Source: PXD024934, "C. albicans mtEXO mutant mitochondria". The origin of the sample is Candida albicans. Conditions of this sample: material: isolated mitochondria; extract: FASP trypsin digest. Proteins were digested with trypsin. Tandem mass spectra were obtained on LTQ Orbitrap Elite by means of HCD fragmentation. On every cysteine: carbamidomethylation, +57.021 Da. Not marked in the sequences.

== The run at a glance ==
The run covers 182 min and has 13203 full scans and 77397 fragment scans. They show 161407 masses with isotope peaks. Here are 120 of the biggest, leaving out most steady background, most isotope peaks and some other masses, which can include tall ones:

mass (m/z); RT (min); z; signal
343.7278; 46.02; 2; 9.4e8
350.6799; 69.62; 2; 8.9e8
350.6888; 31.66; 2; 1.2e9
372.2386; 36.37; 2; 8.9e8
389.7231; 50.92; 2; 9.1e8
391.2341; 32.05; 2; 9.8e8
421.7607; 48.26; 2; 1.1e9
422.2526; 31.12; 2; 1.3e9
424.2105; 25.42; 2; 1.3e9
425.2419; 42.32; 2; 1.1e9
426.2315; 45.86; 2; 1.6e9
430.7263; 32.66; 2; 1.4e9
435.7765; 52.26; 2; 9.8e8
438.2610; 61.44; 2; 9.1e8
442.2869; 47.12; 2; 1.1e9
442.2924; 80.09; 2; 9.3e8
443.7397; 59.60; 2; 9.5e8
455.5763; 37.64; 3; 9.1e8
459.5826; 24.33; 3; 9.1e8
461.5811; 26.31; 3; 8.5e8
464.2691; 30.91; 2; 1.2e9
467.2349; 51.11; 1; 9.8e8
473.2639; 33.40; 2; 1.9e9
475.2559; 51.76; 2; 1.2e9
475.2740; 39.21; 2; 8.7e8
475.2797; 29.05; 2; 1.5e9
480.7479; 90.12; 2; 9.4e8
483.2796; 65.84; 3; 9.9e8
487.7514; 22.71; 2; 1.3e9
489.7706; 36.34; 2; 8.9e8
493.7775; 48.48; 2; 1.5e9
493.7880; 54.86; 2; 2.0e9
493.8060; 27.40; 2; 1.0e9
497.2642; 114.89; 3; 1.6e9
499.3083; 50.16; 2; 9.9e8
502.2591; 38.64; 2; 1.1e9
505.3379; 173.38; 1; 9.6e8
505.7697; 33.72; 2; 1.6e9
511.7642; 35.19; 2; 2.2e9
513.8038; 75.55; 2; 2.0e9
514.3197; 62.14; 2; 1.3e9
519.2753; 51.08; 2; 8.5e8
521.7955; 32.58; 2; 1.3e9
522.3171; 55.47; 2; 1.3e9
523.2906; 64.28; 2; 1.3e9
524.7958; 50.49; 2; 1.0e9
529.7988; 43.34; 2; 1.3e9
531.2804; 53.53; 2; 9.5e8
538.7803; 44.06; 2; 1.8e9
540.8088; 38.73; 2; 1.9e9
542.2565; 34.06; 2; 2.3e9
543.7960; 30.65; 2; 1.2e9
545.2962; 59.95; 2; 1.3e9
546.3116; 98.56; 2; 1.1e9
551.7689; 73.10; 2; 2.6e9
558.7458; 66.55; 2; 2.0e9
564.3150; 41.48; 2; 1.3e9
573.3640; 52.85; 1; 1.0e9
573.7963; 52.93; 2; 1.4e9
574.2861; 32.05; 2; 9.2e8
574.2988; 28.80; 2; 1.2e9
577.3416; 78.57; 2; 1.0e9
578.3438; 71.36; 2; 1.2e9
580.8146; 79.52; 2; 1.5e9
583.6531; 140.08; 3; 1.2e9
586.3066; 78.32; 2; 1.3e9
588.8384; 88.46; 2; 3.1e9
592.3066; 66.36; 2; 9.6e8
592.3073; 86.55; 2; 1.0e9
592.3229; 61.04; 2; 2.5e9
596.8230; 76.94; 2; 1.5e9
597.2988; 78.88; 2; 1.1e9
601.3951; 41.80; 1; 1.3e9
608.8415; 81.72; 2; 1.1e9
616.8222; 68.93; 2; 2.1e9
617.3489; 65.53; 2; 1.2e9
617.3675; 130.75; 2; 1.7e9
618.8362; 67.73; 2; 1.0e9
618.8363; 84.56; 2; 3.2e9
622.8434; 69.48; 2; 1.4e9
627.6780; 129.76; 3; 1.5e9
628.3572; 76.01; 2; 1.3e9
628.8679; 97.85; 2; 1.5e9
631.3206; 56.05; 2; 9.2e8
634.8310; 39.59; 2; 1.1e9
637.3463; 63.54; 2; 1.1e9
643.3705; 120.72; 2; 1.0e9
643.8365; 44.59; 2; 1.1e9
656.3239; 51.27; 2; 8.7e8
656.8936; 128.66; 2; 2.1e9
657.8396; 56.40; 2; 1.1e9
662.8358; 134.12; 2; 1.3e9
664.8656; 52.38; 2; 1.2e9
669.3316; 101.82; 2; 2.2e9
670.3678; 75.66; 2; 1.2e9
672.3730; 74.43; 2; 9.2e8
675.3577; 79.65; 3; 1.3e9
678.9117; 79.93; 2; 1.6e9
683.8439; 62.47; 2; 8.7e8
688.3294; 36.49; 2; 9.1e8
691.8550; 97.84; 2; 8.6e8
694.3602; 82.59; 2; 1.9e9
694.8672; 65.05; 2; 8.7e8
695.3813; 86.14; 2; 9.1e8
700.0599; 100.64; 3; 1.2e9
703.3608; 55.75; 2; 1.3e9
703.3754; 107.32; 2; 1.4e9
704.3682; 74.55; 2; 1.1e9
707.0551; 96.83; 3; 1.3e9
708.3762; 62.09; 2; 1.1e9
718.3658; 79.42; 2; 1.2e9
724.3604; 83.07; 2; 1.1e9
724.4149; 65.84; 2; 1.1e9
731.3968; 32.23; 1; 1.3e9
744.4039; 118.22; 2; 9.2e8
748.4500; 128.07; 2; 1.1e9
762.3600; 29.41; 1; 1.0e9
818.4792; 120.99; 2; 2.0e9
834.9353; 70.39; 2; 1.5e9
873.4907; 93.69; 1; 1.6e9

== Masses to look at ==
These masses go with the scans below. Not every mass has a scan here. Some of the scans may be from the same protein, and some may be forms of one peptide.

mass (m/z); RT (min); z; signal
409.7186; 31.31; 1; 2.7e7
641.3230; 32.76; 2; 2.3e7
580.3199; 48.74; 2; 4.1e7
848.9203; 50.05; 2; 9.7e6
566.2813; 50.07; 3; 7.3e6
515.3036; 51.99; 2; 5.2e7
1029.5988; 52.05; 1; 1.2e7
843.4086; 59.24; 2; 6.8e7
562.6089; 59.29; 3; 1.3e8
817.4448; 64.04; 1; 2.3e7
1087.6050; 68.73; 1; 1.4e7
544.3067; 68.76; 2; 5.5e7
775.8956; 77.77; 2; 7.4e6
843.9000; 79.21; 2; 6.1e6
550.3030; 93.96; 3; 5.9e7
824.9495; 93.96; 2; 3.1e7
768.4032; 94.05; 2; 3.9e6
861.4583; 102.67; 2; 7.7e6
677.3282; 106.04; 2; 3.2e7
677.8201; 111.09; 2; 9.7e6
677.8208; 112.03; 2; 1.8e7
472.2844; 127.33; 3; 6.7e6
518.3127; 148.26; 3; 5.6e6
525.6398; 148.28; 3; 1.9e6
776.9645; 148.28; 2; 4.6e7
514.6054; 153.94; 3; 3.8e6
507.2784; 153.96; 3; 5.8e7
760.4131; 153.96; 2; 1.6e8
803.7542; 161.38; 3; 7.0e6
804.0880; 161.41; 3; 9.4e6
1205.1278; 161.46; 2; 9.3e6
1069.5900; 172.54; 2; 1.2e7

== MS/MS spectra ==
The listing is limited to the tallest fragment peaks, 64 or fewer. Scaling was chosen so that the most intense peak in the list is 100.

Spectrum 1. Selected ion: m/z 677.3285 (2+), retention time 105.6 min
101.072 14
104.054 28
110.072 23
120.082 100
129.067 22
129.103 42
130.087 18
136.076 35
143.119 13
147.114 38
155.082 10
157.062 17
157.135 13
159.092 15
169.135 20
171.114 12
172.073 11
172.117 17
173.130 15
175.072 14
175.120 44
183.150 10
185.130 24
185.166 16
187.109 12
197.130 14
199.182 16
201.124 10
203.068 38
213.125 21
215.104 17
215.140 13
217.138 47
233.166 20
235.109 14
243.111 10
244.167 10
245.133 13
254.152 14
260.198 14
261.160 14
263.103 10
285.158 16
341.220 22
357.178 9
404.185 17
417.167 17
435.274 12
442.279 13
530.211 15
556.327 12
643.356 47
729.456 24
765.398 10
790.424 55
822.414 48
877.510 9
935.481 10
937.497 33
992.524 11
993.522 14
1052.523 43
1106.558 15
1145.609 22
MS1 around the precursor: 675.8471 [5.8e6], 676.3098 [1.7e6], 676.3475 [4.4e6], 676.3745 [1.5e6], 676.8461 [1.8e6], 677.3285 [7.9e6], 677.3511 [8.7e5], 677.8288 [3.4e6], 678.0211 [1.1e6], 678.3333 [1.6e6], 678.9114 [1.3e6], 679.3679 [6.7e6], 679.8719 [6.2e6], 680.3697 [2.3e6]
Best match: SDVDFFSNGPLR
ID confidence: confident
Other contenders: nothing close
Fragment matches: 120.082: F immonium, 175.072: a2, 175.120: y1, 203.068: b2, 417.167: b4, 442.279: y4, 556.327: y5, 643.356: y6, 790.424: y7, 937.497: y8, 1052.523: y9

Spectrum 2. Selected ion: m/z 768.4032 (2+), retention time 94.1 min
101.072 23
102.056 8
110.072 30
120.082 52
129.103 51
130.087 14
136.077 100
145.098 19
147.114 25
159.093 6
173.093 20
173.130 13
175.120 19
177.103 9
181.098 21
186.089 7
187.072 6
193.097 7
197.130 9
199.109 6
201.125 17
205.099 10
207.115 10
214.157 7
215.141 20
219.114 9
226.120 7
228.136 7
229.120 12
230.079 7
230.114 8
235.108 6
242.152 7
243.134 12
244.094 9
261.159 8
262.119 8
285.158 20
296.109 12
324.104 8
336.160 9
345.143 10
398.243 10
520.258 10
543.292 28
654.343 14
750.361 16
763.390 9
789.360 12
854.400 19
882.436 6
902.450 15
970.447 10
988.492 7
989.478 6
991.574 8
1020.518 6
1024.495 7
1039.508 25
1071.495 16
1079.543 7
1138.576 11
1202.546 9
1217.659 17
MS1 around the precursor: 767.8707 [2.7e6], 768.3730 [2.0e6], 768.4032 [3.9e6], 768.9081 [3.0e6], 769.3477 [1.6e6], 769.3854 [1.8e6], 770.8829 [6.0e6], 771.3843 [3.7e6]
Best match: VGQLVHLMDSPSPR
ID confidence: confident
Other contenders: nothing close
Fragment matches: 101.072: Q immonium, 110.072: H immonium, 129.103: a2, 175.120: y1, 285.158: b3, 398.243: b4, 520.258: y9^2, 543.292: y5, 789.360: y7, 902.450: y8, 1039.508: y9, 1138.576: y10

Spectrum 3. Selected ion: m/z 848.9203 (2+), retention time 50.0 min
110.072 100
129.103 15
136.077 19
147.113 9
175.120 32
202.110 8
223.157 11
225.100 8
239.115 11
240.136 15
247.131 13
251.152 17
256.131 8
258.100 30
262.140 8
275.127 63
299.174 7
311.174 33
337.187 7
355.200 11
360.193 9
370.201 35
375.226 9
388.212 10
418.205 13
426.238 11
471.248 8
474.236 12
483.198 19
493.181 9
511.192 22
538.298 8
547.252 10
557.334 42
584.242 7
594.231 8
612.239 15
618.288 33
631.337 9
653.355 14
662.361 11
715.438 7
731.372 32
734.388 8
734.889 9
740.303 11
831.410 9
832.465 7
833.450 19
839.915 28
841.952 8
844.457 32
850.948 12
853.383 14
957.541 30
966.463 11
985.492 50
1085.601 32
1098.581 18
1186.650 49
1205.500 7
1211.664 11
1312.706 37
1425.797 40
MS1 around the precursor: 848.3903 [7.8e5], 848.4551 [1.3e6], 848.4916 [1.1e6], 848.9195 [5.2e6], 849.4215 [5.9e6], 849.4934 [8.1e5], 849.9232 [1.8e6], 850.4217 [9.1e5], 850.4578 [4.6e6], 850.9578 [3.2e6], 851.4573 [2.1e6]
Best match: GGDGSHTQLLLAENER
ID confidence: confident
Other contenders: nothing close
Fragment matches: 110.072: H immonium, 175.120: y1, 225.100: internal-SH, 239.115: internal-HT, 418.205: y3, 483.198: a6, 493.181: b6-H2O, 511.192: b6, 547.252: y4, 584.242: a7, 594.231: b7-H2O, 612.239: b7, 618.288: y5, 653.355: y11-H2O^2, 662.361: y11^2, 731.372: y6, 734.388: y13^2, 734.889: y13^2 isotope, 740.303: b8, 839.915: prec-H2O^2, 844.457: y7, 853.383: b9, 957.541: y8, 966.463: b10, 1085.601: y9, 1186.650: y10

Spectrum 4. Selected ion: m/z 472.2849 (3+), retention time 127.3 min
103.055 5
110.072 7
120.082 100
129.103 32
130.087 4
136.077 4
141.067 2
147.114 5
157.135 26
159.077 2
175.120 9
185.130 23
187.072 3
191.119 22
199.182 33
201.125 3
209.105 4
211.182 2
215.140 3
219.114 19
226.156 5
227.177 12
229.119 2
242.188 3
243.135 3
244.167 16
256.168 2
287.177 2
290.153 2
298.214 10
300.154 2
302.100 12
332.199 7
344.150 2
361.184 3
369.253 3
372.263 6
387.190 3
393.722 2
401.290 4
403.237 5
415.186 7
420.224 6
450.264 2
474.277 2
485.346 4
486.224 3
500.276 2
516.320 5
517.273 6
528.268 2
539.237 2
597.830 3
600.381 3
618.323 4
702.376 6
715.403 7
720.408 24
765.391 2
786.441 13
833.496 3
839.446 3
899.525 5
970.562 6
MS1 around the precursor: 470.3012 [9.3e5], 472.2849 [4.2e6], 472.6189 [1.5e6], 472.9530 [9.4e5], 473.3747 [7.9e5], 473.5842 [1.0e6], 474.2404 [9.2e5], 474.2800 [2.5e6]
Best match: FAILALADDLKPK
ID confidence: confident
Other contenders: nothing close
Fragment matches: 120.082: F immonium, 129.103: y1-H2O, 130.087: y1-NH3, 147.114: y1, 157.135: internal-AI-CO, 159.077: internal-AD-CO, 185.130: internal-AI, 187.072: internal-AD, 191.119: a2, 199.182: internal-IL-CO, 201.125: internal-DL-CO, 219.114: b2, 226.156: y2-H2O, 227.177: internal-IL, 229.119: internal-DL, 242.188: internal-LK, 244.167: y2, 256.168: internal-ALA, 298.214: internal-AIL, 302.100: internal-ADD, 332.199: b3, 344.150: internal-DDL, 369.253: internal-AILA, 372.263: y3, 393.722: y7^2, 415.186: internal-LADD, 450.264: y8^2, 485.346: y4, 516.320: b5, 600.381: y5, 715.403: y6, 786.441: y7, 899.525: y8, 970.562: y9

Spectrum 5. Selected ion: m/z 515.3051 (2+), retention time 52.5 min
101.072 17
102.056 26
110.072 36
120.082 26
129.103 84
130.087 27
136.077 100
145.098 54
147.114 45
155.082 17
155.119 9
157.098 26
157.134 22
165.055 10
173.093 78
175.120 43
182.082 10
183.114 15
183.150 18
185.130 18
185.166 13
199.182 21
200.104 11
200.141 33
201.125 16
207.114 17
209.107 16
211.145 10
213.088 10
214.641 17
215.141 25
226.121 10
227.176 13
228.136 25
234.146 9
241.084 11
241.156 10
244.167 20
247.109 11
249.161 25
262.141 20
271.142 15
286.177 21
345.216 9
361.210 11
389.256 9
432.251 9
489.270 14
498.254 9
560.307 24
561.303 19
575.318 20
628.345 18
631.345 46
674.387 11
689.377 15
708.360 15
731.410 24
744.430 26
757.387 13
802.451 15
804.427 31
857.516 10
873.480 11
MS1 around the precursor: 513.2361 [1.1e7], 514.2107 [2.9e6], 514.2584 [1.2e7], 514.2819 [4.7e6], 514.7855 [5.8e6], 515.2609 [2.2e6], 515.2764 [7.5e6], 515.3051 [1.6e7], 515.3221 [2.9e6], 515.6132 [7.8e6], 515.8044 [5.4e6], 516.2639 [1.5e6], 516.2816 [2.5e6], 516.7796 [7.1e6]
Best match: TALLAAGAVDK
ID confidence: confident
Other contenders: nothing close
Fragment matches: 129.103: y1-H2O, 130.087: y1-NH3, 145.098: a2, 147.114: y1, 155.082: b2-H2O, 173.093: b2, 200.104: internal-AAG, 228.136: internal-GAV, 262.141: y2, 271.142: internal-AAGA, 286.177: b3, 361.210: y3, 432.251: y4, 489.270: y5, 560.307: y6, 631.345: y7, 744.430: y8, 857.516: y9

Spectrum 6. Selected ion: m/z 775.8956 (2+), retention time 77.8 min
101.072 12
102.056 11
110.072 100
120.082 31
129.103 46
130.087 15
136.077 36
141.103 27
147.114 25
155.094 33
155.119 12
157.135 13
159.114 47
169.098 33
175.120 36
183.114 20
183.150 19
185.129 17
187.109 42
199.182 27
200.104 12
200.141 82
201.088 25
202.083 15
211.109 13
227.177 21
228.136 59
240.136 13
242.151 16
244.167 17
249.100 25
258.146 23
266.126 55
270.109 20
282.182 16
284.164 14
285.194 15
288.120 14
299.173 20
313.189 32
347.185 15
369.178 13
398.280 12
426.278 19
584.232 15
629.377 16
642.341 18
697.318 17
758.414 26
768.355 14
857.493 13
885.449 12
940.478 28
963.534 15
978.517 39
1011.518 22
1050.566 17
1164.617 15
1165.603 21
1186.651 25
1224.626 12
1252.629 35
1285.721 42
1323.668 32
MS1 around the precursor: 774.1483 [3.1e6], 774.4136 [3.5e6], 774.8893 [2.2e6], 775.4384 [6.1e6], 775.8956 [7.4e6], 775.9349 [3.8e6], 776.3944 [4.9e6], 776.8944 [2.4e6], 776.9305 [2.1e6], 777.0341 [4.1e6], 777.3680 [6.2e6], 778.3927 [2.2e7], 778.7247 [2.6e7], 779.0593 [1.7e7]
Best match: NLASDSGYQVEIVR
ID confidence: probable
Other contenders: nothing close
Fragment matches: 101.072: Q immonium, 102.056: E immonium, 136.077: Y immonium, 175.120: y1, 200.141: a2, 211.109: b2-NH3, 228.136: b2, 299.173: b3, 369.178: b4-NH3, 963.534: y8, 1050.566: y9, 1165.603: y10, 1252.629: y11, 1323.668: y12

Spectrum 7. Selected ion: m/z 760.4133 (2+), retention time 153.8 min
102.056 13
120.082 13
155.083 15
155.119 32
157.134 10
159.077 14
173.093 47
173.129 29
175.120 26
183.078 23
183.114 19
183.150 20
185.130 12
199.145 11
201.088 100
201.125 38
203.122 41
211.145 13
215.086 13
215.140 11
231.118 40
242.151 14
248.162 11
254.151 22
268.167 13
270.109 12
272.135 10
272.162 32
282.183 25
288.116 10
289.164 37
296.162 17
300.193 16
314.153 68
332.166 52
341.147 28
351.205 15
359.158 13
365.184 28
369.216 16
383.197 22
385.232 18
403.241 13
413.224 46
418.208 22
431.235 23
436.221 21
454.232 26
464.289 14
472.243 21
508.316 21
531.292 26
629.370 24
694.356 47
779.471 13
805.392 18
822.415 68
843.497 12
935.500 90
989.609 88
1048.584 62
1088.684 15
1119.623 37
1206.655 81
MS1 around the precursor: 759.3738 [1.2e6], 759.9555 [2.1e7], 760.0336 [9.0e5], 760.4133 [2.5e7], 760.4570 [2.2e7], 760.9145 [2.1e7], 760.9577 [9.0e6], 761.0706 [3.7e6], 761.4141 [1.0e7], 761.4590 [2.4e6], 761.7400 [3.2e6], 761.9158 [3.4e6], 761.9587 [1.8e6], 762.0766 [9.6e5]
Best match: EAISALLQYLENR
ID confidence: confident
Other contenders: nothing close
Fragment matches: 102.056: a1, 157.134: internal-AI-CO, 159.077: internal-SA, 173.093: a2, 173.129: internal-IS-CO, 175.120: y1, 183.078: b2-H2O, 183.114: internal-IS-H2O, 185.130: internal-AI, 201.088: b2, 201.125: internal-IS, 242.151: internal-LQ, 254.151: internal-AIS-H2O, 272.135: y2-NH3, 272.162: internal-AIS, 289.164: y2, 296.162: b3-H2O, 383.197: b4-H2O, 418.208: y3, 454.232: b5-H2O, 472.243: b5, 531.292: y4, 694.356: y5, 805.392: y6-NH3, 822.415: y6, 935.500: y7, 1048.584: y8, 1119.623: y9, 1206.655: y10
Probably co-isolated: VMTVVPIASIFITK (2+, m/z 759.96): 231.118: b2, 248.162: y2, 332.166: b3, 431.235: b4, 508.316: y4, 779.471: y7, 989.609: y9, 1088.684: y10

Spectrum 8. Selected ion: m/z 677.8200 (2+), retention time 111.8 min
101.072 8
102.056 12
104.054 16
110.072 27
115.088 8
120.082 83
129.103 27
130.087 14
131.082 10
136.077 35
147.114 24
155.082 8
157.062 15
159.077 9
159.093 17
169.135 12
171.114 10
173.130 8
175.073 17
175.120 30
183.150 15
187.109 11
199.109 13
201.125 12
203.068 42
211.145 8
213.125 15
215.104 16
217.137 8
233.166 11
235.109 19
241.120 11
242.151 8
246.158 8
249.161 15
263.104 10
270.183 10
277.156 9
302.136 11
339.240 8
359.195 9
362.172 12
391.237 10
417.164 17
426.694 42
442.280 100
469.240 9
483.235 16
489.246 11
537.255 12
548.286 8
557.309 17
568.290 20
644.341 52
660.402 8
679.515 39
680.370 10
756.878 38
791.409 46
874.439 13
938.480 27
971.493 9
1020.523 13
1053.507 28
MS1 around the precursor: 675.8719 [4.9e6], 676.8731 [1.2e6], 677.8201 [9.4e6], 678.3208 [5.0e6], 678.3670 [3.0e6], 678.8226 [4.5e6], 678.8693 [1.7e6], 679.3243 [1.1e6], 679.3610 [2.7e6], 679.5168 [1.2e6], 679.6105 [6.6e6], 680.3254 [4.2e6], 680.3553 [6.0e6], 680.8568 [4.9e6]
Relative to scan 1, this peptide measures about 0.98 Da heavier. The peaks in common include that scan's b2, b4, y1 and y4. Shifted by that mass: scan 1's y5 to 557.309, y6 to 644.341, y7 to 791.409, y8 to 938.480, y9 to 1053.507.
Best match: SDVDFFSN[Deamidated]GPLR
ID confidence: confident
Other contenders: nothing close
Fragment matches: 120.082: F immonium, 175.073: a2, 175.120: y1, 203.068: b2, 302.136: b3, 362.172: internal-VDF, 417.164: b4, 442.280: y4, 557.309: y5, 644.341: y6, 791.409: y7, 938.480: y8, 1053.507: y9

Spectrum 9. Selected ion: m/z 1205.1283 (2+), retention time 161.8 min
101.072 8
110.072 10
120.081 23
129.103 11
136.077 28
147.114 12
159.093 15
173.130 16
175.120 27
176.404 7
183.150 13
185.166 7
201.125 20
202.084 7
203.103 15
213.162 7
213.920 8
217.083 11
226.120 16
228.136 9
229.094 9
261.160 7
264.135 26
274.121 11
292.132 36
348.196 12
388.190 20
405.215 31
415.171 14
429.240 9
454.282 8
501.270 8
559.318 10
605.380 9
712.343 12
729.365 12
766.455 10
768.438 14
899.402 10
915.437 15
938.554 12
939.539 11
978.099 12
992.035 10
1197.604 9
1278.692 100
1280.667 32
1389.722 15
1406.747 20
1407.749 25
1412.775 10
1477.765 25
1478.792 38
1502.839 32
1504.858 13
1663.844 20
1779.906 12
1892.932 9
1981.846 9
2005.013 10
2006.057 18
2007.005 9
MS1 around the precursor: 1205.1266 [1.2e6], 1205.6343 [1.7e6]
Best match: QYILNNWAQPNEGIYGFLIR
ID confidence: confident
Other contenders: nothing close
Fragment matches: 101.072: a1, 120.081: F immonium, 136.077: Y immonium, 159.093: W immonium, 175.120: y1, 226.120: internal-QP, 228.136: internal-LN, 229.094: internal-NN, 261.160: internal-FL, 264.135: a2, 274.121: b2-H2O, 292.132: b2, 388.190: b3-NH3, 405.215: b3, 501.270: b4-NH3, 605.380: y5, 729.365: b6-NH3, 768.438: y6, 915.437: b7-NH3, 938.554: y8, 1278.692: y11, 1389.722: y12-NH3, 1406.747: y12, 1407.749: y12 isotope, 1477.765: y13, 1663.844: y14, 2005.013: y17

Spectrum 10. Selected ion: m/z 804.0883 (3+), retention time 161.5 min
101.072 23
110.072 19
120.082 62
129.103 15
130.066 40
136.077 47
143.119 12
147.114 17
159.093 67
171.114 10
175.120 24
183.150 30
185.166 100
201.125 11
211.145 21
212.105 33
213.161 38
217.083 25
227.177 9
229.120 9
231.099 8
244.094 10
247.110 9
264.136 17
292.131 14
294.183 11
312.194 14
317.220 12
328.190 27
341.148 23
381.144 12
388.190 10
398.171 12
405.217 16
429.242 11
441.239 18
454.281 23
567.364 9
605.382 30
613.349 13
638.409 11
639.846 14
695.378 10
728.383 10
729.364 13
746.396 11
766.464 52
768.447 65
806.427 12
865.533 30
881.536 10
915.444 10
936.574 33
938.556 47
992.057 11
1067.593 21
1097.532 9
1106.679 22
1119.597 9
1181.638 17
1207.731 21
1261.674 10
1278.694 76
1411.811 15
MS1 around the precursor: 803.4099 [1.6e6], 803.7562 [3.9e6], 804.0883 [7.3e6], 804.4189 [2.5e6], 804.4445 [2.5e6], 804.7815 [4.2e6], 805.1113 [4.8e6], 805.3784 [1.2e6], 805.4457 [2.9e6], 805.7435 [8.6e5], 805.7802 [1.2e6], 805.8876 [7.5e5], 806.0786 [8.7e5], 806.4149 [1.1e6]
Best match: QYILNNWAQPNEGIYGFLIR picked at isotope +1
ID confidence: confident
Other contenders: nothing close
Fragment matches: 101.072: a1, 120.082: F immonium, 136.077: Y immonium, 143.119: internal-GI-CO, 159.093: W immonium, 171.114: internal-GI, 175.120: y1, 212.105: internal-PN, 227.177: internal-IL, 244.094: internal-NE, 264.136: a2, 292.131: b2, 341.148: internal-PNE, 388.190: b3-NH3, 398.171: internal-PNEG, 405.217: b3, 605.382: y5, 639.846: y11^2, 728.383: b6-H2O, 729.364: b6-NH3, 746.396: b6, 768.447: y6, 881.536: y7, 915.444: b7-NH3, 938.556: y8, 1067.593: y9, 1181.638: y10, 1261.674: y11-NH3, 1278.694: y11

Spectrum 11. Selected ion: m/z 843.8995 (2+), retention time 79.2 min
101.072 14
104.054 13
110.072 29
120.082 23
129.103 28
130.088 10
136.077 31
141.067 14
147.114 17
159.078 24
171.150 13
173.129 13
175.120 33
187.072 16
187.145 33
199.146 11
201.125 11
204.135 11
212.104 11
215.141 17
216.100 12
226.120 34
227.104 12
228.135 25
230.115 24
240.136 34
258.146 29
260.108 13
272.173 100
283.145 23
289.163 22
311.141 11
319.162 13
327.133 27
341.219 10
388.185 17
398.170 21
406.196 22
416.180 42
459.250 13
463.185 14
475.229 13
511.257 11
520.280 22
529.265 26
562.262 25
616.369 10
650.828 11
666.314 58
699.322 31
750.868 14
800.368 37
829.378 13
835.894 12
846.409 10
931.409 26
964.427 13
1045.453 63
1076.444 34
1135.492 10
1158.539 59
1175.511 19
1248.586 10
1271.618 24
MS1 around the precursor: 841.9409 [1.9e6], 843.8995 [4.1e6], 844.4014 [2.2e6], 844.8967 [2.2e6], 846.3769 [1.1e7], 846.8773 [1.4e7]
Best match: N[Deamidated]ATGALLNMTHSGENR
ID confidence: confident
Other contenders: nothing close
Fragment matches: 104.054: M immonium, 110.072: H immonium, 159.078: a2, 175.120: y1, 187.072: b2, 212.104: internal-ATG-H2O, 230.115: internal-ATG, 289.163: y2, 327.133: b4-H2O, 341.219: internal-LLN, 388.185: a5, 398.170: b5-H2O, 416.180: b5, 475.229: y4, 511.257: b6-H2O, 529.265: b6, 562.262: y5, 699.322: y6, 750.868: y14^2, 800.368: y7, 931.409: y8, 1045.453: y9, 1158.539: y10, 1271.618: y11

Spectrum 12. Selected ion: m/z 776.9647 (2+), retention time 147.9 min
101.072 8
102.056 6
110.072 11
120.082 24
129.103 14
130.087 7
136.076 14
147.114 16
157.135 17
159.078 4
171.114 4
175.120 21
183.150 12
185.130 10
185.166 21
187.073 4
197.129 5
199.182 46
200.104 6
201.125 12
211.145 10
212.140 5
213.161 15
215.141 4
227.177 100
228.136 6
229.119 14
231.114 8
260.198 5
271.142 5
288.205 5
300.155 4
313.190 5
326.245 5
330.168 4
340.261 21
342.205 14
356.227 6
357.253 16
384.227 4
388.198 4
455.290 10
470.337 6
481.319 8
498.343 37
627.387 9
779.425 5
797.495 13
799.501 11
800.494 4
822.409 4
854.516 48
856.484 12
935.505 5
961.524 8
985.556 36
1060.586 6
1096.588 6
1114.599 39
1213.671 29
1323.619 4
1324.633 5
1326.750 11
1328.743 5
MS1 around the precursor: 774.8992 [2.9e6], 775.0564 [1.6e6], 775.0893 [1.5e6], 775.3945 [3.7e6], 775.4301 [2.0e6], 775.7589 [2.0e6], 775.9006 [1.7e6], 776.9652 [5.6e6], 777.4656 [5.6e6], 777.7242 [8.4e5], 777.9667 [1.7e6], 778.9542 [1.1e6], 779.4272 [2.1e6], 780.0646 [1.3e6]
Best match: ILIVEMGGLEPLIR
ID confidence: confident
Other contenders: nothing close
Fragment matches: 102.056: E immonium, 171.114: internal-GL, 175.120: y1, 183.150: internal-PL-CO, 185.166: internal-IV-CO, 199.182: a2, 201.125: internal-VE-CO, 211.145: internal-PL, 213.161: internal-IV, 227.177: b2, 228.136: internal-GGL, 229.119: internal-VE, 288.205: y2, 300.155: internal-GLE, 326.245: internal-LIV, 340.261: b3, 342.205: internal-IVE, 455.290: internal-LIVE, 481.319: y4-NH3, 498.343: y4, 627.387: y5, 797.495: y7, 854.516: y8, 985.556: y9, 1096.588: y10-H2O, 1114.599: y10, 1213.671: y11, 1326.750: y12

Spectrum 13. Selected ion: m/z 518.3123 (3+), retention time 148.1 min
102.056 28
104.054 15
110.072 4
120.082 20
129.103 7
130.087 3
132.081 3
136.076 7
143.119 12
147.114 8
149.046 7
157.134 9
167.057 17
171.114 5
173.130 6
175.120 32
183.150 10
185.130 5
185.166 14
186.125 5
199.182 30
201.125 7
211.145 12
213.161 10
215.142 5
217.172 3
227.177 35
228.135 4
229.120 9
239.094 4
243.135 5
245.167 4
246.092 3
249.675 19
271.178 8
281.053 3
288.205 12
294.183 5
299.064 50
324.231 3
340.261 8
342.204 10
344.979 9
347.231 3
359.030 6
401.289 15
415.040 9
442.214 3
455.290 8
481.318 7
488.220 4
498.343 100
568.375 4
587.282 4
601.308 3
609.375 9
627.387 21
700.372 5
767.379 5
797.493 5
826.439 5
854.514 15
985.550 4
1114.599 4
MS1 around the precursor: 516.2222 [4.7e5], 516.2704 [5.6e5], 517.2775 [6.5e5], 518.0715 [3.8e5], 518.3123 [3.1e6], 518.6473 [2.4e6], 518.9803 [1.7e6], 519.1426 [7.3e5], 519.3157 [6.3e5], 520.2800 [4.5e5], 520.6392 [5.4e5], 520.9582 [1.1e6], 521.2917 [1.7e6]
Same neutral mass as scan 12, at another charge and at about the same time. The peaks in common include that scan's y1, y2, y4, y5, y7, y8, y9 and y10.
Best match: ILIVEMGGLEPLIR
ID confidence: confident
Other contenders: nothing close
Fragment matches: 102.056: E immonium, 104.054: M immonium, 143.119: internal-GL-CO, 171.114: internal-GL, 175.120: y1, 183.150: internal-PL-CO, 185.166: internal-IV-CO, 199.182: a2, 201.125: internal-VE-CO, 211.145: internal-PL, 213.161: internal-IV, 215.142: internal-LE-CO, 227.177: b2, 228.135: internal-GGL, 229.120: internal-VE, 243.135: internal-LE, 246.092: internal-MGG, 249.675: y4^2, 271.178: y2-NH3, 288.205: y2, 324.231: internal-PLI, 340.261: b3, 342.204: internal-IVE, 401.289: y3, 455.290: internal-LIVE, 481.318: y4-NH3, 498.343: y4, 568.375: b5, 609.375: y5-H2O, 627.387: y5, 797.493: y7, 854.514: y8, 985.550: y9, 1114.599: y10

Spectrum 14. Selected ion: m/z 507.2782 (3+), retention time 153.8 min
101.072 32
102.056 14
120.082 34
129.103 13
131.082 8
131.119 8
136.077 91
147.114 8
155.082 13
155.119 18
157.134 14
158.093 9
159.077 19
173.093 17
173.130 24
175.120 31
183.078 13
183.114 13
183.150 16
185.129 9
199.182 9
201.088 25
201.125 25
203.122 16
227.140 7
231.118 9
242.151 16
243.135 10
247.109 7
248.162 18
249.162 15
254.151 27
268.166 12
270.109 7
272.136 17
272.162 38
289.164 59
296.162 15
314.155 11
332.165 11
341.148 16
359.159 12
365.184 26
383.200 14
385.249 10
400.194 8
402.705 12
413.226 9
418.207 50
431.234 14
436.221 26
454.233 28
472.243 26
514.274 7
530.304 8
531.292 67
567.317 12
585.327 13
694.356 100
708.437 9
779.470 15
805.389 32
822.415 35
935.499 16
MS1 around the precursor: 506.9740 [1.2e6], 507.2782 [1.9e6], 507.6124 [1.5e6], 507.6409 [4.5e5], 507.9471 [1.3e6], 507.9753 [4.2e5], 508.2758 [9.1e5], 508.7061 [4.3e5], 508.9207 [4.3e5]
The same neutral mass as scan 7, in a different charge state and at about the same time. Recurring here: that scan's b5, y1, y2, y3, y4, y5, y6 and y7.
Best match: EAISALLQYLENR
ID confidence: confident
Other contenders: nothing close
Fragment matches: 101.072: Q immonium, 102.056: a1, 131.082: internal-SA-CO, 136.077: Y immonium, 157.134: internal-AI-CO, 158.093: y1-NH3, 159.077: internal-SA, 173.093: a2, 173.130: internal-IS-CO, 175.120: y1, 183.078: b2-H2O, 183.114: internal-IS-H2O, 185.129: internal-AI, 201.088: b2, 201.125: internal-IS, 242.151: internal-LQ, 243.135: internal-LE, 254.151: internal-AIS-H2O, 272.136: y2-NH3, 272.162: internal-AIS, 289.164: y2, 296.162: b3-H2O, 385.249: internal-ISAL, 400.194: y3-H2O, 402.705: y6-H2O^2, 418.207: y3, 454.233: b5-H2O, 472.243: b5, 531.292: y4, 567.317: b6-H2O, 585.327: b6, 694.356: y5, 805.389: y6-NH3, 822.415: y6, 935.499: y7

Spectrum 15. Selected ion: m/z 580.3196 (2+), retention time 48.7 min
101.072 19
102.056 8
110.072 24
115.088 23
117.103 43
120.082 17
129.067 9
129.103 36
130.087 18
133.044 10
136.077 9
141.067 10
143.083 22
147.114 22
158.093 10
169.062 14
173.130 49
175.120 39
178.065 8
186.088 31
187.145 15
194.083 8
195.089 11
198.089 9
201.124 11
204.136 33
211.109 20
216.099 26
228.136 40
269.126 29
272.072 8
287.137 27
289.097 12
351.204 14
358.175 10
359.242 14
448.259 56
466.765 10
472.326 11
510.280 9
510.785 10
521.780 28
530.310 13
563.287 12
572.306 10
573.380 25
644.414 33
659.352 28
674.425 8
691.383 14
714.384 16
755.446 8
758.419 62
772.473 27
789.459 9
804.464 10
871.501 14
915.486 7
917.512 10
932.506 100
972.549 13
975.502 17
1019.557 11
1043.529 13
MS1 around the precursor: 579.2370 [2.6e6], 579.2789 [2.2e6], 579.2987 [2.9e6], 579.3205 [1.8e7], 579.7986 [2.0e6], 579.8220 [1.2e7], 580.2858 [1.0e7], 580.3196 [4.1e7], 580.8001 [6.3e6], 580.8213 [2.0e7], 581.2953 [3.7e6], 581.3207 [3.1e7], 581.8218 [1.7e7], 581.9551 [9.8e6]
Best match: VQCQATLALR
ID confidence: confident
Other contenders: nothing close
Fragment matches: 101.072: Q immonium, 133.044: C(cam) immonium, 158.093: y1-NH3, 175.120: y1, 211.109: b2-NH3, 228.136: b2, 359.242: y3, 472.326: y4, 521.780: y9-H2O^2, 573.380: y5, 644.414: y6, 755.446: y7-NH3, 772.473: y7, 915.486: y8-NH3, 932.506: y8, 1043.529: y9-NH3

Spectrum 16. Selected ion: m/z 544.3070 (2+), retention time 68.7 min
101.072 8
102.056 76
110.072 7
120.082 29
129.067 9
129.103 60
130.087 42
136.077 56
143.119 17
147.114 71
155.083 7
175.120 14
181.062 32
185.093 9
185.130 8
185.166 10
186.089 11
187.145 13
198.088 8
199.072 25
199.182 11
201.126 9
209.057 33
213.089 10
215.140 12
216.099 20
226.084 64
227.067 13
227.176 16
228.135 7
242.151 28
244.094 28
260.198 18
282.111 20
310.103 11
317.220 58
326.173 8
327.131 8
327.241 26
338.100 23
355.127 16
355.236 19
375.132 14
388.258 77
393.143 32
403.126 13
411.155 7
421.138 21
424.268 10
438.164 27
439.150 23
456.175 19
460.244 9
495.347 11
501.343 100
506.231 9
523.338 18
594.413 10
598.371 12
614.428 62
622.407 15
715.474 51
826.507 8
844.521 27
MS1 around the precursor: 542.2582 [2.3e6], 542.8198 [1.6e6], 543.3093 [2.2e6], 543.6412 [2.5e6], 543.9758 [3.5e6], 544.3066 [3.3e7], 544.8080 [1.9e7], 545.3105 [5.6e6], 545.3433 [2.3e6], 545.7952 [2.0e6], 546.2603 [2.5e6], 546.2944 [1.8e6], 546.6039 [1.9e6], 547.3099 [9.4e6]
Best match: ENETILAGIK
ID confidence: confident
Other contenders: nothing close
Fragment matches: 101.072: internal-AG-CO, 102.056: a1, 129.067: internal-AG, 129.103: y1-H2O, 130.087: y1-NH3, 147.114: y1, 185.130: internal-LA, 187.145: internal-TI-CO, 199.182: internal-IL-CO, 215.140: internal-TI, 216.099: a2, 226.084: b2-H2O, 227.067: b2-NH3, 227.176: internal-IL, 242.151: internal-LAG, 244.094: b2, 260.198: y2, 317.220: y3, 355.127: b3-H2O, 355.236: internal-ILAG, 388.258: y4, 456.175: b4-H2O, 501.343: y5, 614.428: y6, 715.474: y7, 826.507: y8-H2O, 844.521: y8

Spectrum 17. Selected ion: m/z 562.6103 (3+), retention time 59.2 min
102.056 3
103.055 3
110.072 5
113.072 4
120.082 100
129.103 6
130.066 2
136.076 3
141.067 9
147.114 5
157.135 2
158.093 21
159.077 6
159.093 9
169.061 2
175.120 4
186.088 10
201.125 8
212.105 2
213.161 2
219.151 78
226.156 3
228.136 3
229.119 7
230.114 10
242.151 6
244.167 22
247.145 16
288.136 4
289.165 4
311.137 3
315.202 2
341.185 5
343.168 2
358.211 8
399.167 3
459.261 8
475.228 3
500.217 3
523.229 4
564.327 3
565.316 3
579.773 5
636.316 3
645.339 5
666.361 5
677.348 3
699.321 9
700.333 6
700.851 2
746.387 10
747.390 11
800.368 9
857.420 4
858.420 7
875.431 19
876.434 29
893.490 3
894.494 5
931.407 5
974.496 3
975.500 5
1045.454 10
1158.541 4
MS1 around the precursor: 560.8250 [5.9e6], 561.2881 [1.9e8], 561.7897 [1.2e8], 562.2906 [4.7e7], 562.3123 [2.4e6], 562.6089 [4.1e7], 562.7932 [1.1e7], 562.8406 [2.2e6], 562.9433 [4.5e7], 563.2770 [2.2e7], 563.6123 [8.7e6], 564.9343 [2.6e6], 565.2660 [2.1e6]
Relative to scan 11, this peptide measures about 0.98 Da lighter. Shared peaks include that scan's y1, y2, y4, y6, y7, y8, y9 and y10.
Best match: NATGALLNMTHSGENR
ID confidence: confident
Other contenders: nothing close
Fragment matches: 102.056: E immonium, 110.072: H immonium, 158.093: a2, 169.061: b2-NH3, 175.120: y1, 186.088: b2, 289.165: y2, 475.228: y4, 523.229: y9^2, 579.773: y10^2, 636.316: y11^2, 699.321: y6, 800.368: y7, 931.407: y8, 1045.454: y9, 1158.541: y10
Probably co-isolated: FVETWTNPK (2+, m/z 561.29): 147.114: y1, 244.167: y2, 247.145: b2, 358.211: y3, 459.261: y4, 645.339: y5, 746.387: y6, 875.431: y7, 974.496: y8

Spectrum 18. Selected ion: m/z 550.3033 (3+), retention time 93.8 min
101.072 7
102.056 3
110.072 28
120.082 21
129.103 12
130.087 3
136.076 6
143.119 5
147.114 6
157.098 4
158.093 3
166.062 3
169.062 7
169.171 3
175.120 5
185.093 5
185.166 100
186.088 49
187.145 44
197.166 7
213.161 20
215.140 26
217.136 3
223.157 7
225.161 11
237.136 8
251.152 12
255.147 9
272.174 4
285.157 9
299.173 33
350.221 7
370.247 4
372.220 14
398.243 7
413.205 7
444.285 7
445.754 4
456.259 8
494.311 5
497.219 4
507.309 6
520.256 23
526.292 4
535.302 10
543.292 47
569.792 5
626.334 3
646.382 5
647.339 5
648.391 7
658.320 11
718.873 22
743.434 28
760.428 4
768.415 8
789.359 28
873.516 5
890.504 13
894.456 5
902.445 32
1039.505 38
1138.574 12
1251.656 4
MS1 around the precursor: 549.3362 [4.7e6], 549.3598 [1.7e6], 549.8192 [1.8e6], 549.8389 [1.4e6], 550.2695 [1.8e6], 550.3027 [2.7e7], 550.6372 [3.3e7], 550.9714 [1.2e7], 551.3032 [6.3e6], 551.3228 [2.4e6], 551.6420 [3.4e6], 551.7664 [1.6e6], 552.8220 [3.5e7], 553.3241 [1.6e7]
Against scan 2, the neutral mass is about 113.10 Da heavier. The peaks in common include that scan's y1, y5, y7, y8, y9, y9^2 and y10.
Best match: LVGQLVHLMDSPSPR
ID confidence: confident
Other contenders: nothing close
Fragment matches: 101.072: Q immonium, 110.072: H immonium, 129.103: internal-VG-CO, 157.098: internal-VG, 158.093: y1-NH3, 175.120: y1, 185.093: internal-SP, 185.166: a2, 186.088: internal-GQ, 213.161: b2, 223.157: internal-HL-CO, 237.136: internal-VH, 251.152: internal-HL, 255.147: y2-NH3, 272.174: y2, 285.157: internal-VGQ, 299.173: internal-GQL, 350.221: internal-LVH, 370.247: a4, 398.243: b4, 456.259: y4, 497.219: internal-HLMD, 520.256: y9^2, 543.292: y5, 569.792: y10^2, 626.334: y11^2, 658.320: y6, 718.873: y13^2, 768.415: y14^2, 789.359: y7, 902.445: y8, 1039.505: y9, 1138.574: y10, 1251.656: y11

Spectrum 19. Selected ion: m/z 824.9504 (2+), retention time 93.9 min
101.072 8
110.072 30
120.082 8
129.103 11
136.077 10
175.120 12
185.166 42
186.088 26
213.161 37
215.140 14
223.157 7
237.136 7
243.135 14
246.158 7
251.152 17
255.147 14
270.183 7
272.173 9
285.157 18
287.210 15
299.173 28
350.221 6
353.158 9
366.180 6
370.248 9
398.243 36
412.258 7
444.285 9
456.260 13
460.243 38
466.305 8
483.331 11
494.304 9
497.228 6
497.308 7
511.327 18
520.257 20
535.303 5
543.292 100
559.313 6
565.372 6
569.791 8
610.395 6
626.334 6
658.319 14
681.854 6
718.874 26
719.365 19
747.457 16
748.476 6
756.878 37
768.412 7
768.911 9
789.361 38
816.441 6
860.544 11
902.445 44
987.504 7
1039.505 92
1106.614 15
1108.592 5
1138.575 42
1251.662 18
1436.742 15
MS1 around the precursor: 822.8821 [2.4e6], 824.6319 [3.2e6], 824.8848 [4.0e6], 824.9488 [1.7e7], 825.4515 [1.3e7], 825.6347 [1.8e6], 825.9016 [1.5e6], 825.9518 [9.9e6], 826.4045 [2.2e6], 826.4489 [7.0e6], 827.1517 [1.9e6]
Same neutral mass as scan 18, at another charge and at about the same time. Recurring here: that scan's y9, y9^2, y10, y10^2, y11, y11^2, y13^2 and y14^2.
Best match: LVGQLVHLMDSPSPR
ID confidence: confident
Other contenders: nothing close
Fragment matches: 101.072: Q immonium, 110.072: H immonium, 175.120: y1, 185.166: a2, 186.088: internal-GQ, 213.161: b2, 223.157: internal-HL-CO, 237.136: internal-VH, 251.152: internal-HL, 255.147: y2-NH3, 270.183: b3, 272.173: y2, 285.157: internal-VGQ, 299.173: internal-GQL, 350.221: internal-LVH, 370.248: a4, 398.243: b4, 456.260: y4, 483.331: a5, 494.304: b5-NH3, 511.327: b5, 520.257: y9^2, 543.292: y5, 569.791: y10^2, 610.395: b6, 626.334: y11^2, 658.319: y6, 681.854: y12-NH3^2, 718.874: y13^2, 747.457: b7, 768.412: y14^2, 768.911: y14^2 isotope, 789.361: y7, 816.441: prec-NH3^2, 860.544: b8, 902.445: y8, 1039.505: y9, 1106.614: b10, 1138.575: y10, 1251.662: y11, 1436.742: y13

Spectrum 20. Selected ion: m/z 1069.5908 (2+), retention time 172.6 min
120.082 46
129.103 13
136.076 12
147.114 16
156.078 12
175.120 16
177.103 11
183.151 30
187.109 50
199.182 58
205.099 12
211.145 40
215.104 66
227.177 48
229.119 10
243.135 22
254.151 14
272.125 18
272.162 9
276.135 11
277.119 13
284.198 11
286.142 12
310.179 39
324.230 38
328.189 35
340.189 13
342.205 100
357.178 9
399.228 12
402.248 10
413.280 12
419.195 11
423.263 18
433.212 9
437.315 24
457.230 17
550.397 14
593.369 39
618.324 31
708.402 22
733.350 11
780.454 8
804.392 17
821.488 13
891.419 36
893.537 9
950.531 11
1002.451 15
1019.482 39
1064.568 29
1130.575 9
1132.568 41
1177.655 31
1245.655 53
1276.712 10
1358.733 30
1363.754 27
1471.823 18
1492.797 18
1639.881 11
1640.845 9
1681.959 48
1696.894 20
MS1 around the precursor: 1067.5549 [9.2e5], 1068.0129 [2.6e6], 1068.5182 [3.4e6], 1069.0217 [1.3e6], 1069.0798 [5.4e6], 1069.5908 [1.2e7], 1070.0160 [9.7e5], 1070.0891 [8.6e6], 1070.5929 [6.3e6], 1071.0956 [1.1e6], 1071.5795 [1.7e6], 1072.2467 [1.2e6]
Best match: DVLEPILILLQSADSEVQR
ID confidence: confident
Other contenders: nothing close
Fragment matches: 175.120: y1, 187.109: a2, 215.104: b2, 310.179: b3-H2O, 324.230: internal-PIL, 328.189: b3, 340.189: internal-LEP, 342.205: internal-VLE, 357.178: internal-EVQ, 402.248: y3, 437.315: internal-PILI, 457.230: b4, 550.397: internal-PILIL, 618.324: y5, 733.350: y6, 780.454: b7, 804.392: y7, 891.419: y8, 893.537: b8, 1002.451: y9-NH3, 1019.482: y9, 1132.568: y10, 1245.655: y11, 1358.733: y12, 1471.823: y13, 1681.959: y15

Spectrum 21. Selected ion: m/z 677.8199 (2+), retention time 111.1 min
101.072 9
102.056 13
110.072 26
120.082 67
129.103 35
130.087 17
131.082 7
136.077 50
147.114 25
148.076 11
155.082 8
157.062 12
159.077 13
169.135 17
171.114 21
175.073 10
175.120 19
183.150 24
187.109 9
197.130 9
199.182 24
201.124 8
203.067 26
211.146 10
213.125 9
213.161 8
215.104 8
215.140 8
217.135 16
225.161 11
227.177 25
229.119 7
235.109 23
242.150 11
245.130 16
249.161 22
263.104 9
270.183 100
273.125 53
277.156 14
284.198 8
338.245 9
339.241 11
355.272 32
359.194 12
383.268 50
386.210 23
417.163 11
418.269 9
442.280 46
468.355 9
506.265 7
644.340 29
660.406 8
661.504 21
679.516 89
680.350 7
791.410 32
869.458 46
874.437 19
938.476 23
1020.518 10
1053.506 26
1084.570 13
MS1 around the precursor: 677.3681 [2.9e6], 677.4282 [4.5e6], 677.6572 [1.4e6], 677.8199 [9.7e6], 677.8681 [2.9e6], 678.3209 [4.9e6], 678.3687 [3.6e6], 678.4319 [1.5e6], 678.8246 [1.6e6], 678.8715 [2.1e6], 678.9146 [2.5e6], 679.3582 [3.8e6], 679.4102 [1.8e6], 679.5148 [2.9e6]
Same precursor as scan 8. Recurring here: that scan's b2, b4, y1, y4, y6, y7, y8 and y9.
Best match: SDVDFFSN[Deamidated]GPLR
ID confidence: confident
Other contenders: nothing close
Fragment matches: 120.082: F immonium, 175.073: a2, 175.120: y1, 203.067: b2, 417.163: b4, 442.280: y4, 644.340: y6, 791.410: y7, 938.476: y8, 1053.506: y9

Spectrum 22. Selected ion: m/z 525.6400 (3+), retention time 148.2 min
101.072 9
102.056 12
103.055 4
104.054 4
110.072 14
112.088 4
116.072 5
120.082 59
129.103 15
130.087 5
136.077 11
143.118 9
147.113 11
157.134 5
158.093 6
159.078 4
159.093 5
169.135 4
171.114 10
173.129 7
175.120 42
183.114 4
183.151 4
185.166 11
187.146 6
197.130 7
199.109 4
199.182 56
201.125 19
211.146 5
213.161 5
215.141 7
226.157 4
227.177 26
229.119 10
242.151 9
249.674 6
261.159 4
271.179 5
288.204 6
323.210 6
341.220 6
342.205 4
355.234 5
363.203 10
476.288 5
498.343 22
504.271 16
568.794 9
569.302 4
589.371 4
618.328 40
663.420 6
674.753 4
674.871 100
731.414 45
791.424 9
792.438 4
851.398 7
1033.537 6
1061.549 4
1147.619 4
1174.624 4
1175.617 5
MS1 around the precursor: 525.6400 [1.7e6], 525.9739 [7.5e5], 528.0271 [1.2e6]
Relative to scan 13, this peptide measures about 21.98 Da heavier. Recurring here: scan 13's b2, y1, y2, y4 and y4^2.
Best match: ILIVEMGGLEPLIR and a sodium ion in place of a proton (+21.982 Da), position not fixed by the fragments
ID confidence: probable
Other contenders: nothing close
Fragment matches: 102.056: E immonium, 104.054: M immonium, 112.088: R-NH3 immonium, 143.118: internal-GL-CO, 158.093: y1-NH3, 171.114: internal-GL, 175.120: y1, 183.151: internal-PL-CO, 185.166: internal-IV-CO, 199.182: a2, 201.125: internal-VE-CO, 211.146: internal-PL, 213.161: internal-IV, 227.177: b2, 229.119: internal-VE, 249.674: y4^2, 271.179: y2-NH3, 288.204: y2, 342.205: internal-IVE, 498.343: y4, 504.271: y9^2, 568.794: y10^2, 618.328: y11^2, 674.871: y12^2, 731.414: y13^2, 1174.624: b11, 1175.617: b11 isotope

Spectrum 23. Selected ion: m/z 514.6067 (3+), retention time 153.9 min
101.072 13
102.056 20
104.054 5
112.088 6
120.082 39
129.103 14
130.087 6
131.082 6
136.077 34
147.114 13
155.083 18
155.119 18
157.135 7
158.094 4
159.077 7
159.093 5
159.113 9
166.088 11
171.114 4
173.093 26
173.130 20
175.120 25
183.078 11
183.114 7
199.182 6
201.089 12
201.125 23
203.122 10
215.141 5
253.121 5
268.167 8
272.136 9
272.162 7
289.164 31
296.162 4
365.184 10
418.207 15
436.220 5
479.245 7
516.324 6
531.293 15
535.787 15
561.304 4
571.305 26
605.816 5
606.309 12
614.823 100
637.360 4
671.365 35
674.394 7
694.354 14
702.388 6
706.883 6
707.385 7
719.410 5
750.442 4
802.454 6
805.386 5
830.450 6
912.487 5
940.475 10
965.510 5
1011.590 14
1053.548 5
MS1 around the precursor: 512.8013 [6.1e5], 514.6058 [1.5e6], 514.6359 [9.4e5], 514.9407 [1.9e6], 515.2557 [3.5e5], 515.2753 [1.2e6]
Best match: unidentified

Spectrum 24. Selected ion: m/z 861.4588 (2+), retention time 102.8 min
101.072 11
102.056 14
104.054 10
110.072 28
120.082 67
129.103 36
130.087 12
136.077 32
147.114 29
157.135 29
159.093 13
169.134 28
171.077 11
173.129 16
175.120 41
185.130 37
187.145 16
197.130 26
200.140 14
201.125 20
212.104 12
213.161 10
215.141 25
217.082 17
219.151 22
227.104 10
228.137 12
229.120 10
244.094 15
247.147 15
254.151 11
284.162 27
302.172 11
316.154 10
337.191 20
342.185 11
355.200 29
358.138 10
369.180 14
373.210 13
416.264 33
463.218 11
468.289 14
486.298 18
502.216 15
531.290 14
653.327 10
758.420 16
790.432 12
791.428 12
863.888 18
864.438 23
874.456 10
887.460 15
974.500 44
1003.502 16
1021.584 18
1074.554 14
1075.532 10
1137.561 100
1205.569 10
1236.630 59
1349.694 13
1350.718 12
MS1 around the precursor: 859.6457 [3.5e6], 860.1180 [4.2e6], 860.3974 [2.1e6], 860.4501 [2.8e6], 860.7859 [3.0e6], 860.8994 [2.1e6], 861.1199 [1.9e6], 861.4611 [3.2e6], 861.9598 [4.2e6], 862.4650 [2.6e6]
Best match: ALSTLVYSENIDLQR
ID confidence: confident
Other contenders: nothing close
Fragment matches: 101.072: Q immonium, 102.056: E immonium, 136.077: Y immonium, 157.135: a2, 175.120: y1, 185.130: b2, 254.151: b3-H2O, 284.162: internal-LST-H2O, 302.172: internal-LST, 355.200: b4-H2O, 373.210: b4, 416.264: y3, 468.289: b5-H2O, 486.298: b5, 531.290: y4, 758.420: y6, 887.460: y7, 974.500: y8, 1137.561: y9, 1236.630: y10

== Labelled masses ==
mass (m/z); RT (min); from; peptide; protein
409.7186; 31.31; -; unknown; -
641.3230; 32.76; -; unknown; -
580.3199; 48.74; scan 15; VQCQATLALR; VAC8
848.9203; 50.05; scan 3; GGDGSHTQLLLAENER; VAC8
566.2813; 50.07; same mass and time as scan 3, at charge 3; GGDGSHTQLLLAENER; VAC8
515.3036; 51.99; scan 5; TALLAAGAVDK; VAC8
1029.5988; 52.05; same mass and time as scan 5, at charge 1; TALLAAGAVDK; VAC8
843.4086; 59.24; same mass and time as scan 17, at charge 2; NATGALLNMTHSGENR; VAC8
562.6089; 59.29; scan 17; NATGALLNMTHSGENR; VAC8
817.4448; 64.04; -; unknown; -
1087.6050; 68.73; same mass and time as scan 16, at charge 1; ENETILAGIK; VAC8
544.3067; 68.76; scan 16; ENETILAGIK; VAC8
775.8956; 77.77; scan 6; NLASDSGYQVEIVR; VAC8
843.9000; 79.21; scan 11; N[Deamidated]ATGALLNMTHSGENR; VAC8
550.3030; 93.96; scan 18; LVGQLVHLMDSPSPR; VAC8
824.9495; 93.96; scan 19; LVGQLVHLMDSPSPR; VAC8
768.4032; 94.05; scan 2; VGQLVHLMDSPSPR; VAC8
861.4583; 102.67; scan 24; ALSTLVYSENIDLQR; VAC8
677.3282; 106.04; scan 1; SDVDFFSNGPLR; VAC8
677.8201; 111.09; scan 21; SDVDFFSN[Deamidated]GPLR; VAC8
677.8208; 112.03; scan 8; SDVDFFSN[Deamidated]GPLR; VAC8
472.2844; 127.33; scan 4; FAILALADDLKPK; VAC8
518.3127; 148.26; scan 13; ILIVEMGGLEPLIR; VAC8
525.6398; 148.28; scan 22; ILIVEMGGLEPLIR and a sodium ion in place of a proton (+21.982 Da), position not fixed by the fragments; VAC8
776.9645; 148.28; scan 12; ILIVEMGGLEPLIR; VAC8
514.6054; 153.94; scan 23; unknown; -
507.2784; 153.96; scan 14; EAISALLQYLENR; VAC8
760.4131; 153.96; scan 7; EAISALLQYLENR; VAC8
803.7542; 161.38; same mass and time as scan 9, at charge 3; QYILNNWAQPNEGIYGFLIR; VAC8
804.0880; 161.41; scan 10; QYILNNWAQPNEGIYGFLIR picked at isotope +1; VAC8
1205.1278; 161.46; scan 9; QYILNNWAQPNEGIYGFLIR; VAC8
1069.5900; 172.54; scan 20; DVLEPILILLQSADSEVQR; VAC8

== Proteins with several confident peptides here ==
- Scans 1, 2, 3, 4, 5, 6, 7, 8, 9, 10, 11, 12, 13, 14, 15, 16, 17, 18, 19, 20, 21, 22 and 24: 15 peptides of Vacuolar protein 8 (VAC8, Q59MN0). These scans cover residues 12-67, 87-105, 122-135, 188-203, 254-292, 372-382, 402-414, 456-475 and 509-518 of its 585 residues.